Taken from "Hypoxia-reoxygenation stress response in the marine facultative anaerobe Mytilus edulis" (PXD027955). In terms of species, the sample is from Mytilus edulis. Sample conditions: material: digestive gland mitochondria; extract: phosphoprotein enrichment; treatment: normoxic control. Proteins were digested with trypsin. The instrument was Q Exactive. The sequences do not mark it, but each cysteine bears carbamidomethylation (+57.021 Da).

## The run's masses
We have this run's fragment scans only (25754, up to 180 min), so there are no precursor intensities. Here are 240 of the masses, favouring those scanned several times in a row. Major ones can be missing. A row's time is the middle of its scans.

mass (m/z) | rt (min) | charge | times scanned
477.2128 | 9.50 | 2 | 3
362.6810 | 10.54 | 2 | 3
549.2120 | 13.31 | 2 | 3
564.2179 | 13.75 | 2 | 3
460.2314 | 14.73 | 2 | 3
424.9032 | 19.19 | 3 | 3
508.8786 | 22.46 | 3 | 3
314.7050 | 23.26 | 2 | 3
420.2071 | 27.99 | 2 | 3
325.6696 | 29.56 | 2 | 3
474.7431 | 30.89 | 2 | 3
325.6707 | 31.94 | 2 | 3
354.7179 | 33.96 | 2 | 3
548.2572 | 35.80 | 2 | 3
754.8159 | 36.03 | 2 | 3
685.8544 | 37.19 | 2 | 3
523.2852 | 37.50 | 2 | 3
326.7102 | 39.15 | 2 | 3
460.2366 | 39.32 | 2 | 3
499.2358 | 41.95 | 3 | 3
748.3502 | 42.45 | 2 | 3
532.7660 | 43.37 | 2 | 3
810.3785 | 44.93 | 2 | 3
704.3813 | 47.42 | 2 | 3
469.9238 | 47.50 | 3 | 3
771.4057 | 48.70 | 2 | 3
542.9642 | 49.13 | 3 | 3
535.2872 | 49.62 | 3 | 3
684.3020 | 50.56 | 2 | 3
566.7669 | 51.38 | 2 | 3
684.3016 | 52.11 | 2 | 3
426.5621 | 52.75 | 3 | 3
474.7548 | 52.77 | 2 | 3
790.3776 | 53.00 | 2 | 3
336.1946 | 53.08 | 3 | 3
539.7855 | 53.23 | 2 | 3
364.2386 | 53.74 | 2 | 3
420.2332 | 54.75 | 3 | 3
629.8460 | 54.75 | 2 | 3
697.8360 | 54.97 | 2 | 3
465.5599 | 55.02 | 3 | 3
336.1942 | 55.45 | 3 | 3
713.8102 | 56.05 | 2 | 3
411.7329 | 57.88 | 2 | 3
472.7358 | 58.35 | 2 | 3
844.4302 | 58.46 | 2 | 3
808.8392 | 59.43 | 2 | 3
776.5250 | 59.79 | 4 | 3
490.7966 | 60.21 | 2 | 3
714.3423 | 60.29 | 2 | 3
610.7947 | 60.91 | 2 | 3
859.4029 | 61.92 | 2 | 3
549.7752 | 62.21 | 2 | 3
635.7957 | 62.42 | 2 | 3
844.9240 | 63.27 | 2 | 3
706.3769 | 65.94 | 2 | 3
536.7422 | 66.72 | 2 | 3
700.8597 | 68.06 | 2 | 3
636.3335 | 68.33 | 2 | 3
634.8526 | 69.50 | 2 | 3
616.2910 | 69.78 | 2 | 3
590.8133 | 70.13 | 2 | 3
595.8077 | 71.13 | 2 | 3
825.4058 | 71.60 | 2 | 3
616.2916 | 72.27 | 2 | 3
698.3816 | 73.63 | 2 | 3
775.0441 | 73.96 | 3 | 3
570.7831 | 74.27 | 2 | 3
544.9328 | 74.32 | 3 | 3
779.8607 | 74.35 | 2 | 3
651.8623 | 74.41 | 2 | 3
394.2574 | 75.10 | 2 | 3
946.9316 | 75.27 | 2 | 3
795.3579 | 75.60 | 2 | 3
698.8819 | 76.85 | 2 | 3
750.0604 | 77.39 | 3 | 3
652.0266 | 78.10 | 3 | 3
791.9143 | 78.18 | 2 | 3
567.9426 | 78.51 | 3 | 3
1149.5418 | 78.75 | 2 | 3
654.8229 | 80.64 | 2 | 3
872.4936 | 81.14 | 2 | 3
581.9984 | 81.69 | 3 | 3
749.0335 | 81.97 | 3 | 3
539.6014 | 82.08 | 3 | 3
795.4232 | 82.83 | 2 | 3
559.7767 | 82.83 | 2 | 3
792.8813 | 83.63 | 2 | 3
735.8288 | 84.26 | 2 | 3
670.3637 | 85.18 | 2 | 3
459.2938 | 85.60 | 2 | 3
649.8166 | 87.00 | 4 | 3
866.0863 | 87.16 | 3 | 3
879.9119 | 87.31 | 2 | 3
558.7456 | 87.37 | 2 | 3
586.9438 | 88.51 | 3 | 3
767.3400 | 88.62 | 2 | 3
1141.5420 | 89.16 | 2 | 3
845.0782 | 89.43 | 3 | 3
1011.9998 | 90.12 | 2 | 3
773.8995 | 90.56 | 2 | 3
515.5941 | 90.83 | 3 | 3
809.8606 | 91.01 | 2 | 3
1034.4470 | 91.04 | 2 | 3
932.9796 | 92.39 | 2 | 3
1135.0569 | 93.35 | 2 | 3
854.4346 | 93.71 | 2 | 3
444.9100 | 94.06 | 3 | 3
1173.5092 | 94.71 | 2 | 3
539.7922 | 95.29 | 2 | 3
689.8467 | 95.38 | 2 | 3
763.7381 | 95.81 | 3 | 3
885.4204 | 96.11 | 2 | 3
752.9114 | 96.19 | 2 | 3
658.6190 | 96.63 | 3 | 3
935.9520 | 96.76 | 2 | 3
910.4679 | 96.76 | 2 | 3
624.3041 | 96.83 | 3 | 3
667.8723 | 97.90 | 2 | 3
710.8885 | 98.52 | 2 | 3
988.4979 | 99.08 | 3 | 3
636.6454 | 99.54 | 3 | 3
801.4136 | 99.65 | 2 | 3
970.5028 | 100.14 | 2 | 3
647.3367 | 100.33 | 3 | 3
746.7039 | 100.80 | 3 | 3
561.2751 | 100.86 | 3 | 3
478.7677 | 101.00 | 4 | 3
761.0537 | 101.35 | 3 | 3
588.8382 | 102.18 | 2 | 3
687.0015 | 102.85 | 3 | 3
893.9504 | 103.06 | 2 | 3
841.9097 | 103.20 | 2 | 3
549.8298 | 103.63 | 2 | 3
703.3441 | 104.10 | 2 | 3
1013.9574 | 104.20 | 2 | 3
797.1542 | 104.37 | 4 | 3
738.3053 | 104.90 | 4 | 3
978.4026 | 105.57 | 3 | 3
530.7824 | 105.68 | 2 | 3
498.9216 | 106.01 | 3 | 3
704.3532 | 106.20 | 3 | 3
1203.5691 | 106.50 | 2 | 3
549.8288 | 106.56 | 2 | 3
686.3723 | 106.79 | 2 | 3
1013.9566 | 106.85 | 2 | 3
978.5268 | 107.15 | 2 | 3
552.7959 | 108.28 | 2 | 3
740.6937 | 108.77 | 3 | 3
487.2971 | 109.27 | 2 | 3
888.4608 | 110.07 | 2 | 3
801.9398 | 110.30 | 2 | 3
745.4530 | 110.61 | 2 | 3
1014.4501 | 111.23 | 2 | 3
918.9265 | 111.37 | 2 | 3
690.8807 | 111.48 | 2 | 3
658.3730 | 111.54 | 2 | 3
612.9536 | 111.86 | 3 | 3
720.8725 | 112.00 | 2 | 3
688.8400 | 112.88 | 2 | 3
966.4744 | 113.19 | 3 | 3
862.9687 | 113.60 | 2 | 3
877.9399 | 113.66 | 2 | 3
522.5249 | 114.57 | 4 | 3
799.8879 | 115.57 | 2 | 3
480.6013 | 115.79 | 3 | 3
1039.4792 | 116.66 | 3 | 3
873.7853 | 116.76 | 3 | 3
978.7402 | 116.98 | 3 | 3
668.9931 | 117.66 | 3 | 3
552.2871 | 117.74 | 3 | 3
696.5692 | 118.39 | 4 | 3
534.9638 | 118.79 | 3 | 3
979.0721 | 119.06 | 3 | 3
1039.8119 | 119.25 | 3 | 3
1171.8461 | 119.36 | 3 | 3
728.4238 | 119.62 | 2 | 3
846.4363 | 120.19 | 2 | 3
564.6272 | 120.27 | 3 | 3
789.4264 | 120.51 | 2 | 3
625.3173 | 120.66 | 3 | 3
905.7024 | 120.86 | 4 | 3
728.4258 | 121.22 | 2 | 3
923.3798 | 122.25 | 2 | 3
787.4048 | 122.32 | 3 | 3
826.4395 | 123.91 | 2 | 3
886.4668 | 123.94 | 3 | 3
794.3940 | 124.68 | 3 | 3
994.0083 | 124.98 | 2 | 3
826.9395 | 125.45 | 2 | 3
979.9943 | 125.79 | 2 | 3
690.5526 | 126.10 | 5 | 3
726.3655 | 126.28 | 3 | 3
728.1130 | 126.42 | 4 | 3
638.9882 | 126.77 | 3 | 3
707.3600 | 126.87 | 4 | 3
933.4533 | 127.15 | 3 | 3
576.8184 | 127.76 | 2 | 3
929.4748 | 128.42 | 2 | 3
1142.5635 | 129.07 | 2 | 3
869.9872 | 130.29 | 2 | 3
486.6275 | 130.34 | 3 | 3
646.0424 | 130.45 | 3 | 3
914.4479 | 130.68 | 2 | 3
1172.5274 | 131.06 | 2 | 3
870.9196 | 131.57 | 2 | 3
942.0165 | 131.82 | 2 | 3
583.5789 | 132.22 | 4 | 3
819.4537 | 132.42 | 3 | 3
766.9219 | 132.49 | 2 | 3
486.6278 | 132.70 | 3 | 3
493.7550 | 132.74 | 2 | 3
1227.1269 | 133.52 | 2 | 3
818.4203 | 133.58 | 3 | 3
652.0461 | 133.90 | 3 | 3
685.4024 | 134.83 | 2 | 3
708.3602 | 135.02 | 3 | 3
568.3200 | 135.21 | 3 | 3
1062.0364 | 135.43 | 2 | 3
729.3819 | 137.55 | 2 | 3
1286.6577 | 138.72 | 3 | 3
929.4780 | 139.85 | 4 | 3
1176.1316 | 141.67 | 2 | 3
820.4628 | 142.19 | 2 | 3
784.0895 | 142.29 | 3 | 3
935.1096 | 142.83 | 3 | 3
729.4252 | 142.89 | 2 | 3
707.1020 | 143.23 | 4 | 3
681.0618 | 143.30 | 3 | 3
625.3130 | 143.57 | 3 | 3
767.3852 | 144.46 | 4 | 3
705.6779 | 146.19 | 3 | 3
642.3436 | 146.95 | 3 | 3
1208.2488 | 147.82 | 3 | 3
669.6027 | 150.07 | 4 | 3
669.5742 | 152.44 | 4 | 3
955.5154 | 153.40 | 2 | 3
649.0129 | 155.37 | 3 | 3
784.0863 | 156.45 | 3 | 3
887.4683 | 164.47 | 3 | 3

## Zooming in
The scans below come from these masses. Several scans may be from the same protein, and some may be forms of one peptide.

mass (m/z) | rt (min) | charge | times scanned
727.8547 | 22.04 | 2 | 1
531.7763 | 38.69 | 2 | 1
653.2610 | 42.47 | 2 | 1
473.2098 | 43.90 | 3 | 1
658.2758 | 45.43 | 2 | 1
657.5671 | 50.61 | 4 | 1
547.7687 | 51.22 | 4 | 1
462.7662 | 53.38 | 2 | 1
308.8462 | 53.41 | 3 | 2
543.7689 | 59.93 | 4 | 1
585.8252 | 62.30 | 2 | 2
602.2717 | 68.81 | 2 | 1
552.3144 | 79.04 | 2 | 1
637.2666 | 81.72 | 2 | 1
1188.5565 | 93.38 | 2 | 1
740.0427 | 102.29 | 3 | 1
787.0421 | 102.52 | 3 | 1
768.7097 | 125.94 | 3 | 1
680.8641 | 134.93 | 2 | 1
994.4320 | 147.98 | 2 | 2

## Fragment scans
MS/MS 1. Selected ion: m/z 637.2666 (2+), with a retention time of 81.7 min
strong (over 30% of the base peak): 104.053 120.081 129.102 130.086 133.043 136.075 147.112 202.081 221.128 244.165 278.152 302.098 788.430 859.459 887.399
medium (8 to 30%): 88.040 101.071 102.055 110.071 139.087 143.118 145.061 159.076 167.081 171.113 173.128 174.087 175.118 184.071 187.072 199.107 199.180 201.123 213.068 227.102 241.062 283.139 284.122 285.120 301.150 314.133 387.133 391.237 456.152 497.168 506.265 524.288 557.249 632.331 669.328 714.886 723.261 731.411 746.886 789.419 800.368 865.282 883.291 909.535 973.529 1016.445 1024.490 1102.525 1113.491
Interpreted peaks: 147.112 [y1 +K], 278.152 [y2 +M], 391.237 [y3 +I], 506.265 [y4 +D], 669.328 [y5 +Y], 800.368 [y6 +M], 887.399 [y7 +S], 1016.445 [y8 +E], 1113.491 [y9 +P], 557.249 [y9^2+], 387.133 [b3 +CPE], 883.291 [b7], 129.102 [y1-18], 130.086 [y1-17], 456.152 [b4-18], 865.282 [b7-18], 133.043 [a1], 314.133 [int. PES], 497.168 [int. SMYD], 723.261 [int. PESMYD], 88.040 [Imm-D], 102.055 [Imm-E], 104.053 [Imm-M], 136.075 [Imm-Y]
What it could be:
  CPESMYDIMK (near certain)
Protein: Tyrosine-protein kinase (MEDL_6393, A0A8S3Q462)

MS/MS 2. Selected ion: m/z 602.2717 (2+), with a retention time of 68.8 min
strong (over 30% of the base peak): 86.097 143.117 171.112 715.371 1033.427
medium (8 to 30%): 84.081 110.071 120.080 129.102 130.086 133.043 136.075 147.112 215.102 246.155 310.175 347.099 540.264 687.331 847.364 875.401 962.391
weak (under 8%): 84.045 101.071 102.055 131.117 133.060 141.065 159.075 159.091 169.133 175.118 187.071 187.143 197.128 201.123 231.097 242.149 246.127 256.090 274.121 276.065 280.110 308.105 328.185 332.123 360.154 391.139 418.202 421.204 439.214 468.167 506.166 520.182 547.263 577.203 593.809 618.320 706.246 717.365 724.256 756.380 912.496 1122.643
Interpreted peaks: 147.112 [y1 +K], 310.175 [y2 +Y], 439.214 [y3 +E], 540.264 [y4 +T], 687.331 [y5 +F], 847.364 [y6 +C], 962.391 [y7 +D], 1033.427 [y8 +A], 171.112 [b2 +AV], 242.149 [b3 +A], 129.102 [y1-18], 130.086 [y1-17], 421.204 [y3-18], 143.117 [a2], 159.075 [int. AD-28], 187.071 [int. AD], 231.097 [int. TE], 276.065 [int. DC], 280.110 [int. CF-28], 308.105 [int. CF], 347.099 [int. ADC], 84.045 [Imm-E-18], 84.081 [Imm-K-17], 102.055 [Imm-E], 120.080 [Imm-F], 133.043 [Imm-C(cam)], 136.075 [Imm-Y]
What it could be:
  AVADCFTEYK (near certain)
Protein: ATPeV0D (MEDL_1625, A0A8S3PWX2)

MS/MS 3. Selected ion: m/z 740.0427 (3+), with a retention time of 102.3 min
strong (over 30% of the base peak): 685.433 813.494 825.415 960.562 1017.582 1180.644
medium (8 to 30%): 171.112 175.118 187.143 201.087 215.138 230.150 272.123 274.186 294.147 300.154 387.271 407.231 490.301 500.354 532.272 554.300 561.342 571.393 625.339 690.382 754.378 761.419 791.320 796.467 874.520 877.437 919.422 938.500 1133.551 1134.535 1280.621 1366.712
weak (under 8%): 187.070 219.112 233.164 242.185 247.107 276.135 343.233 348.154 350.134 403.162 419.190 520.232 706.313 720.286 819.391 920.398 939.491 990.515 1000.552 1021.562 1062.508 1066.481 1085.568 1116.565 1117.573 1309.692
Interpreted peaks: 294.147 [y2 +M[+15.9949]K], 407.231 [y3 +I], 554.300 [y4 +F], 625.339 [y5 +A], 754.378 [y6 +E], 825.415 [y7 +A], 938.500 [y8 +L], 1085.568 [y9 +F], 215.138 [b2 +TL], 343.233 [b3 +K], 1062.508 [b10], 1133.551 [b11 +A], 1280.621 [b12 +F], 230.150 [y2-64], 276.135 [y2-18], 490.301 [y4-64], 561.342 [y5-64], 690.382 [y6-64], 761.419 [y7-64], 1021.562 [y9-64], 187.143 [a2], 272.123 [int. AEA], 348.154 [int. EAF], 403.162 [int. PGTM[+15.9949]], 419.190 [int. AEAF]
What it could be:
  TLKPGTM[+15.9949]STEAFLAEAFIM[+15.9949]K (near certain)
Protein: Tyrosine-protein kinase (MEDL_6393, A0A8S3Q462)
Likely also present: LGEYGFQNALIVR [z=2] - 171.112 [b2], 175.118 [y1], 274.186 [y2], 300.154 [b3], 387.271 [y3], 500.354 [y4], 571.393 [y5], 685.433 [y6], 813.494 [y7], 960.562 [y8], 1017.582 [y9], 1180.644 [y10], 1309.692 [y11], 1366.712 [y12]

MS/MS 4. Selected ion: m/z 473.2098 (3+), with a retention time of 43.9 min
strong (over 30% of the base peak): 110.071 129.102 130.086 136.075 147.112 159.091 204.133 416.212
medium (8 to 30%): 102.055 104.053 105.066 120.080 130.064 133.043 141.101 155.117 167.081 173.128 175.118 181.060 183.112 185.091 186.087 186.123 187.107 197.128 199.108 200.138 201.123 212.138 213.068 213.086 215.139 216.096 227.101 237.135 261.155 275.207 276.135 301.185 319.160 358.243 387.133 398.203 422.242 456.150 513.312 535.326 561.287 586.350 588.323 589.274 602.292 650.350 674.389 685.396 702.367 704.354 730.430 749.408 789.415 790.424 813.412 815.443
Relative to scan 1, the neutral mass is about 144.09 Da heavier. Shared peaks include that scan's b3 and y1. Shifted by that mass: that scan's y2 to 422.242 (y3 here), y3 to 535.326 (y4 here), y4 to 650.350 (y5 here), y5 to 813.412 (y6 here).
Interpreted peaks: 147.112 [y1 +K], 275.207 [y2 +K], 422.242 [y3 +M[+15.9949]], 535.326 [y4 +I], 650.350 [y5 +D], 813.412 [y6 +Y], 387.133 [b3 +CPE], 129.102 [y1-18], 130.086 [y1-17], 358.243 [y3-64], 586.350 [y5-64], 398.203 [y6-18^2+], 456.150 [b4-18], 133.043 [a1], 102.055 [Imm-E], 104.053 [Imm-M], 136.075 [Imm-Y]
What it could be:
  CPESMYDIM[+15.9949]KK (near certain)
Protein: Tyrosine-protein kinase (MEDL_6393, A0A8S3Q462)

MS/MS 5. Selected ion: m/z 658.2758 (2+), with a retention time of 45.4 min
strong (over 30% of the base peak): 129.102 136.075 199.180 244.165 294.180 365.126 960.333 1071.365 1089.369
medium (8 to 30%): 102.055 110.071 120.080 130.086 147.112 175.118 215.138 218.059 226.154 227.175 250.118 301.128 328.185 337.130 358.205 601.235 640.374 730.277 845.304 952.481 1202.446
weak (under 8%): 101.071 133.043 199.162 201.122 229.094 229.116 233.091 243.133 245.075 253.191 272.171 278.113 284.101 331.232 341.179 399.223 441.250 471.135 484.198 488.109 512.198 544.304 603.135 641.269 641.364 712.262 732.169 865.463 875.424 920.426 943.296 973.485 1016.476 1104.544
Interpreted peaks: 147.112 [y1 +K], 244.165 [y2 +P], 358.205 [y3 +N], 601.235 [y4 +Y[+79.9663]], 730.277 [y5 +E], 845.304 [y6 +D], 960.333 [y7 +D], 1089.369 [y8 +E], 1202.446 [y9 +I], 227.175 [b2 +II], 129.102 [y1-18], 130.086 [y1-17], 226.154 [y2-18], 341.179 [y3-17], 712.262 [y5-18], 943.296 [y7-17], 1071.365 [y8-18], 199.180 [a2], 215.138 [int. IE-28], 243.133 [int. IE], 245.075 [int. ED], 603.135 [int. DDEY[+79.9663]], 102.055 [Imm-E], 136.075 [Imm-Y]
What it could be:
  IIEDDEY[+79.9663]NPK (near certain)
Protein: Tyrosine-protein kinase (MEDL_6393, A0A8S3Q462)

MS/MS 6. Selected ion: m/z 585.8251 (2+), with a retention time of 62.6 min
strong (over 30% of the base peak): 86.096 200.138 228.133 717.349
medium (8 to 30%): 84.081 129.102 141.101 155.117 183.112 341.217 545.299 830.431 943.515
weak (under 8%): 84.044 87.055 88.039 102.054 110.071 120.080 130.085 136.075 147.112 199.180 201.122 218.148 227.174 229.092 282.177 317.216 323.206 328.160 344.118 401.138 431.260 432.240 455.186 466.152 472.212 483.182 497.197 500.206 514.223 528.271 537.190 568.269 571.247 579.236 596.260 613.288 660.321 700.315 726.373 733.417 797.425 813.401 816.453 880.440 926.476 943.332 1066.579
Interpreted peaks: 147.112 [y1 +K], 218.148 [y2 +A], 317.216 [y3 +V], 431.260 [y4 +N], 545.299 [y5 +N], 660.321 [y6 +D], 717.349 [y7 +G], 830.431 [y8 +I], 943.515 [y9 +L], 228.133 [b2 +NI], 341.217 [b3 +L], 129.102 [y1-18], 130.085 [y1-17], 201.122 [y2-17], 528.271 [y5-17], 700.315 [y7-17], 813.401 [y8-17], 323.206 [b3-18], 87.055 [a1], 200.138 [a2], 199.180 [int. IL-28], 227.174 [int. IL], 229.092 [int. NN], 328.160 [int. NNV], 344.118 [int. DNN], 401.138 [int. GDNN], 84.081 [Imm-K-17], 86.096 [Imm-L/I], 88.039 [Imm-D]
What it could be:
  NILIGDNNVAK (near certain)
Protein: Tyrosine-protein kinase (MEDL_6393, A0A8S3Q462)

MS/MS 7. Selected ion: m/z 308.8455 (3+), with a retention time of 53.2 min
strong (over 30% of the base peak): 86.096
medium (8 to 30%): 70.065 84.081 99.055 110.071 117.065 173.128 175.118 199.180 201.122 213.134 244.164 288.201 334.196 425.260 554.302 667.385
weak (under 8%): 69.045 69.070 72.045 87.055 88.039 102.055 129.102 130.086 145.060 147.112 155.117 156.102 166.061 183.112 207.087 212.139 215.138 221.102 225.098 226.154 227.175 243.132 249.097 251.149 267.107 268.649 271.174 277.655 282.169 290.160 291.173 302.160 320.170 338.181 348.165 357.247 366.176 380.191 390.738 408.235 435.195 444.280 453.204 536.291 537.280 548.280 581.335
Interpreted peaks: 175.118 [y1 +R], 288.201 [y2 +L], 425.260 [y3 +H], 213.134 [y3^2+], 554.302 [y4 +E], 277.655 [y4^2+], 667.385 [y5 +L], 334.196 [y5^2+], 390.738 [y6^2+ +L], 145.060 [b2 +GS], 271.174 [y2-17], 408.235 [y3-17], 536.291 [y4-18], 537.280 [y4-17], 268.649 [y4-18^2+], 117.065 [a2], 173.128 [int. SL-28], 183.112 [int. SL-18], 199.180 [int. LL-28], 201.122 [int. SL], 215.138 [int. LE-28], 227.175 [int. LL], 243.132 [int. LE], 249.097 [int. EH-18], 251.149 [int. HL], 267.107 [int. EH], 380.191 [int. LEH], 86.096 [Imm-L/I], 102.055 [Imm-E], 110.071 [Imm-H]
What it could be:
  GSLLEHLR (near certain)
Protein: Tyrosine-protein kinase (MEDL_6393, A0A8S3Q462)

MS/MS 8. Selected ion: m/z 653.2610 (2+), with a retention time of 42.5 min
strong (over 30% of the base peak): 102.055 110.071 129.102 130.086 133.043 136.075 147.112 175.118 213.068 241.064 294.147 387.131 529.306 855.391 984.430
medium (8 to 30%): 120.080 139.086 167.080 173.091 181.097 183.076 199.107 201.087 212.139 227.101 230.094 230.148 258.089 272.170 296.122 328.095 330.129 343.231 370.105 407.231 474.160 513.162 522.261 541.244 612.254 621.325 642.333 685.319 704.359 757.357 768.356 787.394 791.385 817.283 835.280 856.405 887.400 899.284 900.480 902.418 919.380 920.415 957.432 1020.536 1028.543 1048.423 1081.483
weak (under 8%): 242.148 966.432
Relative to scan 1, this peptide measures about 31.99 Da heavier. Recurring here: that scan's b3 and y1. Moved by the same mass: scan 1's y7 to 919.380, y8 to 1048.423.
Interpreted peaks: 147.112 [y1 +K], 294.147 [y2 +M[+15.9949]], 407.231 [y3 +I], 522.261 [y4 +D], 685.319 [y5 +Y], 919.380 [y7 +SM[+15.9949]], 1048.423 [y8 +E], 258.089 [b2 +CP], 387.131 [b3 +E], 474.160 [b4 +S], 899.284 [b7 +M[+15.9949]YD], 129.102 [y1-18], 130.086 [y1-17], 230.148 [y2-64], 343.231 [y3-64], 621.325 [y5-64], 768.356 [y6-64], 855.391 [y7-64], 984.430 [y8-64], 1081.483 [y9-64], 133.043 [a1], 230.094 [a2], 513.162 [int. SM[+15.9949]YD], 102.055 [Imm-E], 136.075 [Imm-Y]
What it could be:
  CPESM[+15.9949]YDIM[+15.9949]K (near certain)
Protein: Tyrosine-protein kinase (MEDL_6393, A0A8S3Q462)

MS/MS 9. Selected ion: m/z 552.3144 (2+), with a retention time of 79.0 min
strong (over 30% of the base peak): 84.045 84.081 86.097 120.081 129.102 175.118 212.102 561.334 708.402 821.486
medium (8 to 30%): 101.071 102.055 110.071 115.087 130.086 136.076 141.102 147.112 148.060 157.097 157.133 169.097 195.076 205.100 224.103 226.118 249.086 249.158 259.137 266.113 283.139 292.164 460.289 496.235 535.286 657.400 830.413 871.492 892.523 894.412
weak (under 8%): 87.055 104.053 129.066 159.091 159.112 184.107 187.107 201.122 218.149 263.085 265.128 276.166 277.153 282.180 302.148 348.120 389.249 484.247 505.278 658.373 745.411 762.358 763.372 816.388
Interpreted peaks: 175.118 [y1 +R], 276.166 [y2 +T], 389.249 [y3 +I], 460.289 [y4 +A], 561.334 [y5 +T], 708.402 [y6 +F], 821.486 [y7 +I], 892.523 [y8 +A], 212.102 [b2 +NP], 283.139 [b3 +A], 259.137 [y2-17], 195.076 [b2-17], 265.128 [b3-18], 266.113 [b3-17], 87.055 [a1], 184.107 [a2], 141.102 [int. PA-28], 169.097 [int. PA], 282.180 [int. PAI], 86.097 [Imm-L/I], 120.081 [Imm-F]
What it could be:
  NPAIFTAITR (near certain)
Protein: PID domain-containing protein (MEDL_24503, A0A8S3RUI3)

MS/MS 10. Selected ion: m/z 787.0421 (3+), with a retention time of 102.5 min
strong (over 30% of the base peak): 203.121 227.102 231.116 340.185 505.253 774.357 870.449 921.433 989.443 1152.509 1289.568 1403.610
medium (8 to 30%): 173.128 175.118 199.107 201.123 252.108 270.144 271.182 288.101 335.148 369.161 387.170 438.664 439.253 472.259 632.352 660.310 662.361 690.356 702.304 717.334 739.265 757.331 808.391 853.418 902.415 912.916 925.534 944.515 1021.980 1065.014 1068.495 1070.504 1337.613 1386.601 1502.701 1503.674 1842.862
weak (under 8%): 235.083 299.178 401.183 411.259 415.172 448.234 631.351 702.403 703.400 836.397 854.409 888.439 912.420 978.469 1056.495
Interpreted peaks: 175.118 [y1 +R], 335.148 [y2 +C], 448.234 [y3 +L], 505.253 [y4 +G], 717.334 [y6 +PD], 774.357 [y7 +G], 902.415 [y8 +Q], 989.443 [y9 +S], 1152.509 [y10 +Y], 1289.568 [y11 +H], 1403.610 [y12 +N], 702.304 [y12^2+], 808.391 [y14^2+ +LV], 921.433 [y16^2+ +PE], 1065.014 [y19^2+ +SSL], 231.116 [b2 +VM], 757.331 [y7-17], 912.420 [y16-18^2+], 912.916 [y16-17^2+], 1056.495 [y19-17^2+], 387.170 [b4-18], 203.121 [a2], 173.128 [int. SL-28], 199.107 [int. PE-28], 201.123 [int. SL], 227.102 [int. PE], 252.108 [int. NH], 340.185 [int. LPE], 415.172 [int. NHY], 439.253 [int. PELV], 690.356 [int. PELVNH]
What it could be:
  VMSSLPELVNHYSQGPDGLCR (near certain)
Protein: Tyrosine-protein kinase (MEDL_6393, A0A8S3Q462)

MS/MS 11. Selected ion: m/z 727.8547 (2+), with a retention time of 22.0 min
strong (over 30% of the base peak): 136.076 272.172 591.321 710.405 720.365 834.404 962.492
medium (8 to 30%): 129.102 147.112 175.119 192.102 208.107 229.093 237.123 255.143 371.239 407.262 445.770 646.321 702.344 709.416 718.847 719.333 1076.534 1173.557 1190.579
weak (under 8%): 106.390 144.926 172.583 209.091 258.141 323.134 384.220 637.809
Interpreted peaks: 175.119 [y1 +R], 272.172 [y2 +P], 371.239 [y3 +V], 591.321 [y5 +GY], 720.365 [y6 +E], 834.404 [y7 +N], 962.492 [y8 +K], 1076.534 [y9 +N], 1190.579 [y10 +N], 646.321 [y11^2+ +T], 255.143 [y2-17], 702.344 [y6-18], 1173.557 [y10-17], 637.809 [y11-17^2+], 237.123 [a2], 718.847 [precursor-18^2+], 719.333 [precursor-17^2+], 229.093 [int. NN], 136.076 [Imm-Y]
What it could be:
  YTNNKNEGYVPR (near certain)
Protein: Tyrosine-protein kinase (MEDL_6393, A0A8S3Q462)

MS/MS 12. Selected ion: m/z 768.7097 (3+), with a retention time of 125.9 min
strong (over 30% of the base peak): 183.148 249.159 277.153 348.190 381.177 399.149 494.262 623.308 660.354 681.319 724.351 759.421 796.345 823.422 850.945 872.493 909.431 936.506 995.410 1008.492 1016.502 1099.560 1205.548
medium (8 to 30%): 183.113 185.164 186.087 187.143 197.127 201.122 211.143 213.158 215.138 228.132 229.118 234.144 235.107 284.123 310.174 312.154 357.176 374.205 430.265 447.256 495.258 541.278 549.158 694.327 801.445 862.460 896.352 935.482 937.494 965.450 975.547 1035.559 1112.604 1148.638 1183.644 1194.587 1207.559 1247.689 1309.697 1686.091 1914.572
Interpreted peaks: 234.144 [y2 +SK], 381.177 [y3 +M[+15.9949]], 494.262 [y4 +L], 623.308 [y5 +E], 312.154 [y5^2+], 724.351 [y6 +T], 823.422 [y7 +V], 936.506 [y8 +I], 1099.560 [y9 +Y], 1309.697 [y11 +PI], 277.153 [b2 +LY], 348.190 [b3 +A], 447.256 [b4 +V], 694.327 [b6 +CS], 995.410 [b9 +DGE], 1205.548 [b11 +PI], 430.265 [y4-64], 660.354 [y6-64], 759.421 [y7-64], 541.278 [y9-18^2+], 249.159 [a2], 183.113 [int. VT-18], 183.148 [int. PI-28], 185.164 [int. IV-28], 201.122 [int. VT], 211.143 [int. PI], 213.158 [int. IV], 235.107 [int. YA], 284.123 [int. GEP], 374.205 [int. PIY], 399.149 [int. DGEP]
What it could be:
  LYAVCSDGEPIYIVTELM[+15.9949]SK (near certain)
Protein: Tyrosine-protein kinase (MEDL_6393, A0A8S3Q462)

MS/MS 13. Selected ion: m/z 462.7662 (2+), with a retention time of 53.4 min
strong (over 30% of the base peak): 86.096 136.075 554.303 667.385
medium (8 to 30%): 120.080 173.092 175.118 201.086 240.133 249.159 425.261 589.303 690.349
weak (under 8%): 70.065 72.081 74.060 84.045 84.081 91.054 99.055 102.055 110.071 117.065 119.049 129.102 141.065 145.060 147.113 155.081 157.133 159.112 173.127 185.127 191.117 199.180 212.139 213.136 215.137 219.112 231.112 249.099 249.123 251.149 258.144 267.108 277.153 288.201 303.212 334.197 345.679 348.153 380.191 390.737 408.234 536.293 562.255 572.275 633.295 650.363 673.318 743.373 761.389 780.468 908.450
Same neutral mass as scan 7, at another charge and at about the same time. Shared peaks include scan 7's b2, y1, y2, y3, y4, y5, y5^2+ and y6^2+.
Interpreted peaks: 175.118 [y1 +R], 288.201 [y2 +L], 425.261 [y3 +H], 554.303 [y4 +E], 667.385 [y5 +L], 334.197 [y5^2+], 780.468 [y6 +L], 390.737 [y6^2+], 145.060 [b2 +GS], 258.144 [b3 +L], 408.234 [y3-17], 536.293 [y4-18], 650.363 [y5-17], 240.133 [b3-18], 117.065 [a2], 249.099 [int. EH-18], 251.149 [int. HL], 267.108 [int. EH], 380.191 [int. LEH], 84.045 [Imm-E-18], 86.096 [Imm-L/I], 102.055 [Imm-E], 110.071 [Imm-H]
What it could be:
  GSLLEHLR (near certain)
Protein: Tyrosine-protein kinase (MEDL_6393, A0A8S3Q462)

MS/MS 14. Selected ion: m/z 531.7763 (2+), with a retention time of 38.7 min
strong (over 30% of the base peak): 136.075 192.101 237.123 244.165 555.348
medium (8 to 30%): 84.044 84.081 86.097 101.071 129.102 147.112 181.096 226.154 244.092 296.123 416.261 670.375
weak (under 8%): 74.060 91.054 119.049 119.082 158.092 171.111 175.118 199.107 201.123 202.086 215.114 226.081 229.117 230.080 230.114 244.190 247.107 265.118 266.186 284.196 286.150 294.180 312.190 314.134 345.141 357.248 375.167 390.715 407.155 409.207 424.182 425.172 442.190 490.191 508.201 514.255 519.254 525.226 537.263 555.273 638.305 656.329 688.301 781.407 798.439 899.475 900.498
Interpreted peaks: 147.112 [y1 +K], 244.165 [y2 +P], 357.248 [y3 +I], 555.348 [y5 +PT], 670.375 [y6 +D], 798.439 [y7 +Q], 899.475 [y8 +T], 265.118 [b2 +YT], 508.201 [b4 +QD], 129.102 [y1-18], 226.154 [y2-18], 781.407 [y7-17], 390.715 [y7-18^2+], 247.107 [b2-18], 375.167 [b3-18], 490.191 [b4-18], 237.123 [a2], 171.111 [int. PT-28], 181.096 [int. PT-18], 199.107 [int. PT], 230.114 [int. TQ], 244.092 [int. QD], 294.180 [int. PTI-18], 296.123 [int. DPT-18], 312.190 [int. PTI], 314.134 [int. DPT], 345.141 [int. TQD], 442.190 [int. TQDP], 74.060 [Imm-T], 84.044 [Imm-Q-17], 84.081 [Imm-K-17], 86.097 [Imm-L/I], 101.071 [Imm-Q], 136.075 [Imm-Y]
What it could be:
  YTQDPTIPK (near certain)
Protein: Tyrosine-protein kinase (MEDL_6393, A0A8S3Q462)

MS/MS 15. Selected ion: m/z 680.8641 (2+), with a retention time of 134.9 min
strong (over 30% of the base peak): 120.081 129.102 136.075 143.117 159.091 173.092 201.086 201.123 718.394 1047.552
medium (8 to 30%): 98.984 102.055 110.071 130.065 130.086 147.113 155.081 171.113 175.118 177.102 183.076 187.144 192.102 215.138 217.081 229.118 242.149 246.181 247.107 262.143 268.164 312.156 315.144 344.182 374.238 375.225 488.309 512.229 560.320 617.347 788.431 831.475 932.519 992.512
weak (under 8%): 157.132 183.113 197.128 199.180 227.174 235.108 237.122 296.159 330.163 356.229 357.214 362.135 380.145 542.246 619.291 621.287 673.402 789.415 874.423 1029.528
Interpreted peaks: 147.113 [y1 +K], 262.143 [y2 +D], 375.225 [y3 +L], 488.309 [y4 +L], 617.347 [y5 +E], 718.394 [y6 +T], 831.475 [y7 +I], 932.519 [y8 +T], 1047.552 [y9 +D], 201.086 [b2 +EA], 129.102 [y1-18], 130.086 [y1-17], 357.214 [y3-18], 1029.528 [y9-18], 183.076 [b2-18], 296.159 [b3-18], 512.229 [b5-18], 102.055 [a1], 173.092 [a2], 312.156 [int. LDT-18], 330.163 [int. LDT], 344.182 [int. ITE]
What it could be:
  EALDTITELLDK (near certain)
Protein: SCRN (MEDL_40360, A0A8S3T0W3)

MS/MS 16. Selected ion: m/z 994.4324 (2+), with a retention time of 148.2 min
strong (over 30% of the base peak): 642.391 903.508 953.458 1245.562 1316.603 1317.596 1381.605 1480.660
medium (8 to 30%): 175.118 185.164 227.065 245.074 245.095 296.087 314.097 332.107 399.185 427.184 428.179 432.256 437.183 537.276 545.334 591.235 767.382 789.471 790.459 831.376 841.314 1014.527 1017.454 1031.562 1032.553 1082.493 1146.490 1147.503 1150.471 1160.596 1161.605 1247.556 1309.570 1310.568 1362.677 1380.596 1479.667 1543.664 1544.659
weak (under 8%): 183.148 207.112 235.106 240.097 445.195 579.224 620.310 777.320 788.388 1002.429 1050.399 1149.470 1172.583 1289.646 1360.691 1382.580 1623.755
Interpreted peaks: 175.118 [y1 +R], 537.276 [y5], 831.376 [y7 +FM[+15.9949]], 1017.454 [y8 +W], 1146.490 [y9 +E], 1309.570 [y10 +Y], 1380.596 [y11 +A], 1543.664 [y12 +Y], 245.074 [b2 +ED], 332.107 [b3 +S], 445.195 [b4 +L], 620.310 [y6-64], 767.382 [y7-64], 953.458 [y8-64], 1082.493 [y9-64], 1245.562 [y10-64], 1316.603 [y11-64], 1479.667 [y12-64], 227.065 [b2-18], 314.097 [b3-18], 427.184 [b4-18], 1310.568 [y10 M+1], 1317.596 [y11-64 M+1], 1381.605 [y11 M+1], 1480.660 [y12-64 M+1], 1544.659 [y12 M+1]
What it could be:
  EDSLYAYEWFM[+15.9949]GAFSR (near certain)
Protein: Tyrosine-protein kinase (MEDL_6393, A0A8S3Q462)

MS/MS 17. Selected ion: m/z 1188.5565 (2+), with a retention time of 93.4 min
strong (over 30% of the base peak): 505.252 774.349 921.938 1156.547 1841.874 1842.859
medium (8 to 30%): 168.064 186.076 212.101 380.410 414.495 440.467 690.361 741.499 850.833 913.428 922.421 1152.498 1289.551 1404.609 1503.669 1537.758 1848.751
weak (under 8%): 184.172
Compared with scan 10, the neutral mass is about 16.99 Da heavier. The peaks in common include that scan's y4, y7, y10 and y11.
Interpreted peaks: 505.252 [y4], 774.349 [y7 +GPD], 1152.498 [y10 +YSQ], 1289.551 [y11 +H], 1404.609 [y12 +N[+0.9840]], 1503.669 [y13 +V], 1842.859 [y16 +PEL], 921.938 [y16^2+], 913.428 [y16-17^2+], 1156.547 [precursor-64^2+]
What it could be:
  VM[+15.9949]SSLPELVN[+0.9840]HYSQGPDGLCR (very likely)
Protein: Tyrosine-protein kinase (MEDL_6393, A0A8S3Q462)

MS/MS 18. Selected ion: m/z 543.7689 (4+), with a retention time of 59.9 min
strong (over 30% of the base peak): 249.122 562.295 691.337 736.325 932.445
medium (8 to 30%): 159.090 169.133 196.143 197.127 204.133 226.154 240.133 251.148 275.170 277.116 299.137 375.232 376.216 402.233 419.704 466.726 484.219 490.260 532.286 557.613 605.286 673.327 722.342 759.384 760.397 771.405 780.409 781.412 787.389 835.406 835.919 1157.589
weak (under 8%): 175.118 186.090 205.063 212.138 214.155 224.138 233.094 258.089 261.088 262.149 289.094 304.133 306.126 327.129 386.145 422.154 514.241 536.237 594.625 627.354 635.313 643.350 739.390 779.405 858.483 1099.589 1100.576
Interpreted peaks: 175.118 [y1 +R], 262.149 [y2 +S], 375.232 [y3 +L], 490.260 [y4 +D], 605.286 [y5 +D], 736.325 [y6 +M], 932.445 [y8 +PV], 466.726 [y8^2+], 1157.589 [y10 +PK], 643.350 [y11^2+ +K], 787.389 [y13^2+ +CQ], 835.919 [y14^2+ +P], 557.613 [y14^3+], 224.138 [b2-18], 484.219 [b4-18], 214.155 [a2], 386.145 [int. PCQ], 514.241 [int. PCQK], 739.390 [int. PCQKPK]
What it could be:
  QLMEPCQKPKPVMDDLSR (near certain)
Protein: Tyrosine-protein kinase (MEDL_6393, A0A8S3Q462)

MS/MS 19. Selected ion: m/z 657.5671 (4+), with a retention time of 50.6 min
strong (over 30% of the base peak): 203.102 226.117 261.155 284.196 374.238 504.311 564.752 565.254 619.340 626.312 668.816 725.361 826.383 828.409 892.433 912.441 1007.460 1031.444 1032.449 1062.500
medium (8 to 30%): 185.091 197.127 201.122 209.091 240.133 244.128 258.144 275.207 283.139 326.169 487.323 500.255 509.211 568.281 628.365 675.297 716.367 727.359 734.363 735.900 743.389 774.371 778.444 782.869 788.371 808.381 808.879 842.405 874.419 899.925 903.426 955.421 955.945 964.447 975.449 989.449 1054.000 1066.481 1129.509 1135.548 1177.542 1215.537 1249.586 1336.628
Interpreted peaks: 275.207 [y2 +KK], 504.311 [y4 +TQ], 619.340 [y5 +D], 734.363 [y6 +D], 892.433 [y8 +GT], 1007.460 [y9 +N[+0.9840]], 1135.548 [y10 +K], 568.281 [y10^2+], 1249.586 [y11 +N], 1336.628 [y12 +S], 668.816 [y12^2+], 725.361 [y13^2+ +L], 782.869 [y14^2+ +D], 826.383 [y15^2+ +S], 899.925 [y16^2+ +F], 964.447 [y17^2+ +E], 842.405 [y23^3+], 203.102 [b2 +TT], 828.409 [b8], 1062.500 [b10 +FS], 1177.542 [b11 +D], 716.367 [y6-18], 874.419 [y8-18], 989.449 [y9-18], 774.371 [y14-17^2+], 955.945 [y17-17^2+], 1054.000 [y19-17^2+], 185.091 [b2-18], 197.127 [int. PV], 201.122 [int. LS], 244.128 [int. DK], 326.169 [int. PVE], 675.297 [int. PVEFSD]
What it could be:
  TTGDKPVEFSDLSNKN[+0.9840]GTDDTQKK at M+1 (very likely)
Protein: Tyrosine-protein kinase (MEDL_6393, A0A8S3Q462)

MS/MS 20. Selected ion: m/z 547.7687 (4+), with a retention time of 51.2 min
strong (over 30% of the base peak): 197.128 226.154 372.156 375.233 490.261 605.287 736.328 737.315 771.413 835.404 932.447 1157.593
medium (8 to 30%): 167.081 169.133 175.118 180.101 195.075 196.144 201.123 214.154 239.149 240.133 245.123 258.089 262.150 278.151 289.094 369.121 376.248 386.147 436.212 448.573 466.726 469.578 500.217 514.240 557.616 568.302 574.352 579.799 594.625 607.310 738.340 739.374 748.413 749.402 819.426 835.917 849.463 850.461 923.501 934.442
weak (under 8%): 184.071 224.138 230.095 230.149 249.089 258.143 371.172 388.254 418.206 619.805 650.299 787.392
Compared with scan 18, this peptide measures about 16.00 Da heavier. The peaks in common include scan 18's y5, y6, y8, y8^2+, y10, y13^2+, y14^2+ and y14^3+.
Interpreted peaks: 175.118 [y1 +R], 262.150 [y2 +S], 375.233 [y3 +L], 490.261 [y4 +D], 605.287 [y5 +D], 736.328 [y6 +M], 932.447 [y8 +PV], 466.726 [y8^2+], 1157.593 [y10 +PK], 787.392 [y13^2+ +CQK], 835.917 [y14^2+ +P], 557.616 [y14^3+], 245.123 [y2-17], 224.138 [b2-18], 371.172 [b3-18], 372.156 [b3-17], 500.217 [b4-18], 619.805 [b10-18^2+], 214.154 [a2], 169.133 [int. PV-28], 197.128 [int. PV], 201.123 [int. LS], 226.154 [int. KP], 230.095 [int. PC-28], 258.089 [int. PC], 289.094 [int. CQ], 386.147 [int. PCQ], 514.240 [int. PCQK]
What it could be:
  QLM[+15.9949]EPCQKPKPVMDDLSR (near certain)
Protein: Tyrosine-protein kinase (MEDL_6393, A0A8S3Q462)

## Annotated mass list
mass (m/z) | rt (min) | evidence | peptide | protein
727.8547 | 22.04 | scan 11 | YTNNKNEGYVPR | Tyrosine-protein kinase (A0A8S3Q462)
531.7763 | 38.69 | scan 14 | YTQDPTIPK | Tyrosine-protein kinase (A0A8S3Q462)
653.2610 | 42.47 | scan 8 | CPESM[+15.9949]YDIM[+15.9949]K | Tyrosine-protein kinase (A0A8S3Q462)
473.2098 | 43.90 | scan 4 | CPESMYDIM[+15.9949]KK | Tyrosine-protein kinase (A0A8S3Q462)
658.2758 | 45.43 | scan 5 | IIEDDEY[+79.9663]NPK | Tyrosine-protein kinase (A0A8S3Q462)
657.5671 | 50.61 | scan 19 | TTGDKPVEFSDLSNKN[+0.9840]GTDDTQKK at M+1 | Tyrosine-protein kinase (A0A8S3Q462)
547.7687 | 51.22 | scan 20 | QLM[+15.9949]EPCQKPKPVMDDLSR | Tyrosine-protein kinase (A0A8S3Q462)
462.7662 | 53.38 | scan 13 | GSLLEHLR | Tyrosine-protein kinase (A0A8S3Q462)
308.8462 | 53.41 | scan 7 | GSLLEHLR | Tyrosine-protein kinase (A0A8S3Q462)
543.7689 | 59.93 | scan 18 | QLMEPCQKPKPVMDDLSR | Tyrosine-protein kinase (A0A8S3Q462)
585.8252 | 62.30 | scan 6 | NILIGDNNVAK | Tyrosine-protein kinase (A0A8S3Q462)
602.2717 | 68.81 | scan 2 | AVADCFTEYK | ATPeV0D (A0A8S3PWX2)
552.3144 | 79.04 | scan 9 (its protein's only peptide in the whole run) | NPAIFTAITR | PID domain-containing protein (A0A8S3RUI3) (rests on one peptide)
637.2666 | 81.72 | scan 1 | CPESMYDIMK | Tyrosine-protein kinase (A0A8S3Q462)
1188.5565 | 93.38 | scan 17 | VM[+15.9949]SSLPELVN[+0.9840]HYSQGPDGLCR | Tyrosine-protein kinase (A0A8S3Q462)
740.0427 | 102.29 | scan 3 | TLKPGTM[+15.9949]STEAFLAEAFIM[+15.9949]K | Tyrosine-protein kinase (A0A8S3Q462)
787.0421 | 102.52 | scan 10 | VMSSLPELVNHYSQGPDGLCR | Tyrosine-protein kinase (A0A8S3Q462)
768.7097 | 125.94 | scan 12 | LYAVCSDGEPIYIVTELM[+15.9949]SK | Tyrosine-protein kinase (A0A8S3Q462)
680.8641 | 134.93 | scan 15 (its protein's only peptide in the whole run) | EALDTITELLDK | SCRN (A0A8S3T0W3) (rests on one peptide)
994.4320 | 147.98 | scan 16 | EDSLYAYEWFM[+15.9949]GAFSR | Tyrosine-protein kinase (A0A8S3Q462)

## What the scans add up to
- Scans 1, 3, 4, 5, 6, 7, 8, 10, 11, 12, 13, 14, 16, 17, 18, 19 and 20: 13 peptides of Tyrosine-protein kinase (MEDL_6393, A0A8S3Q462). These scans cover residues 8-31, 36-44, 110-121, 127-142, 207-245, 287-306, 316-343, 383-393, 402-411 and 479-489 of its 525 residues.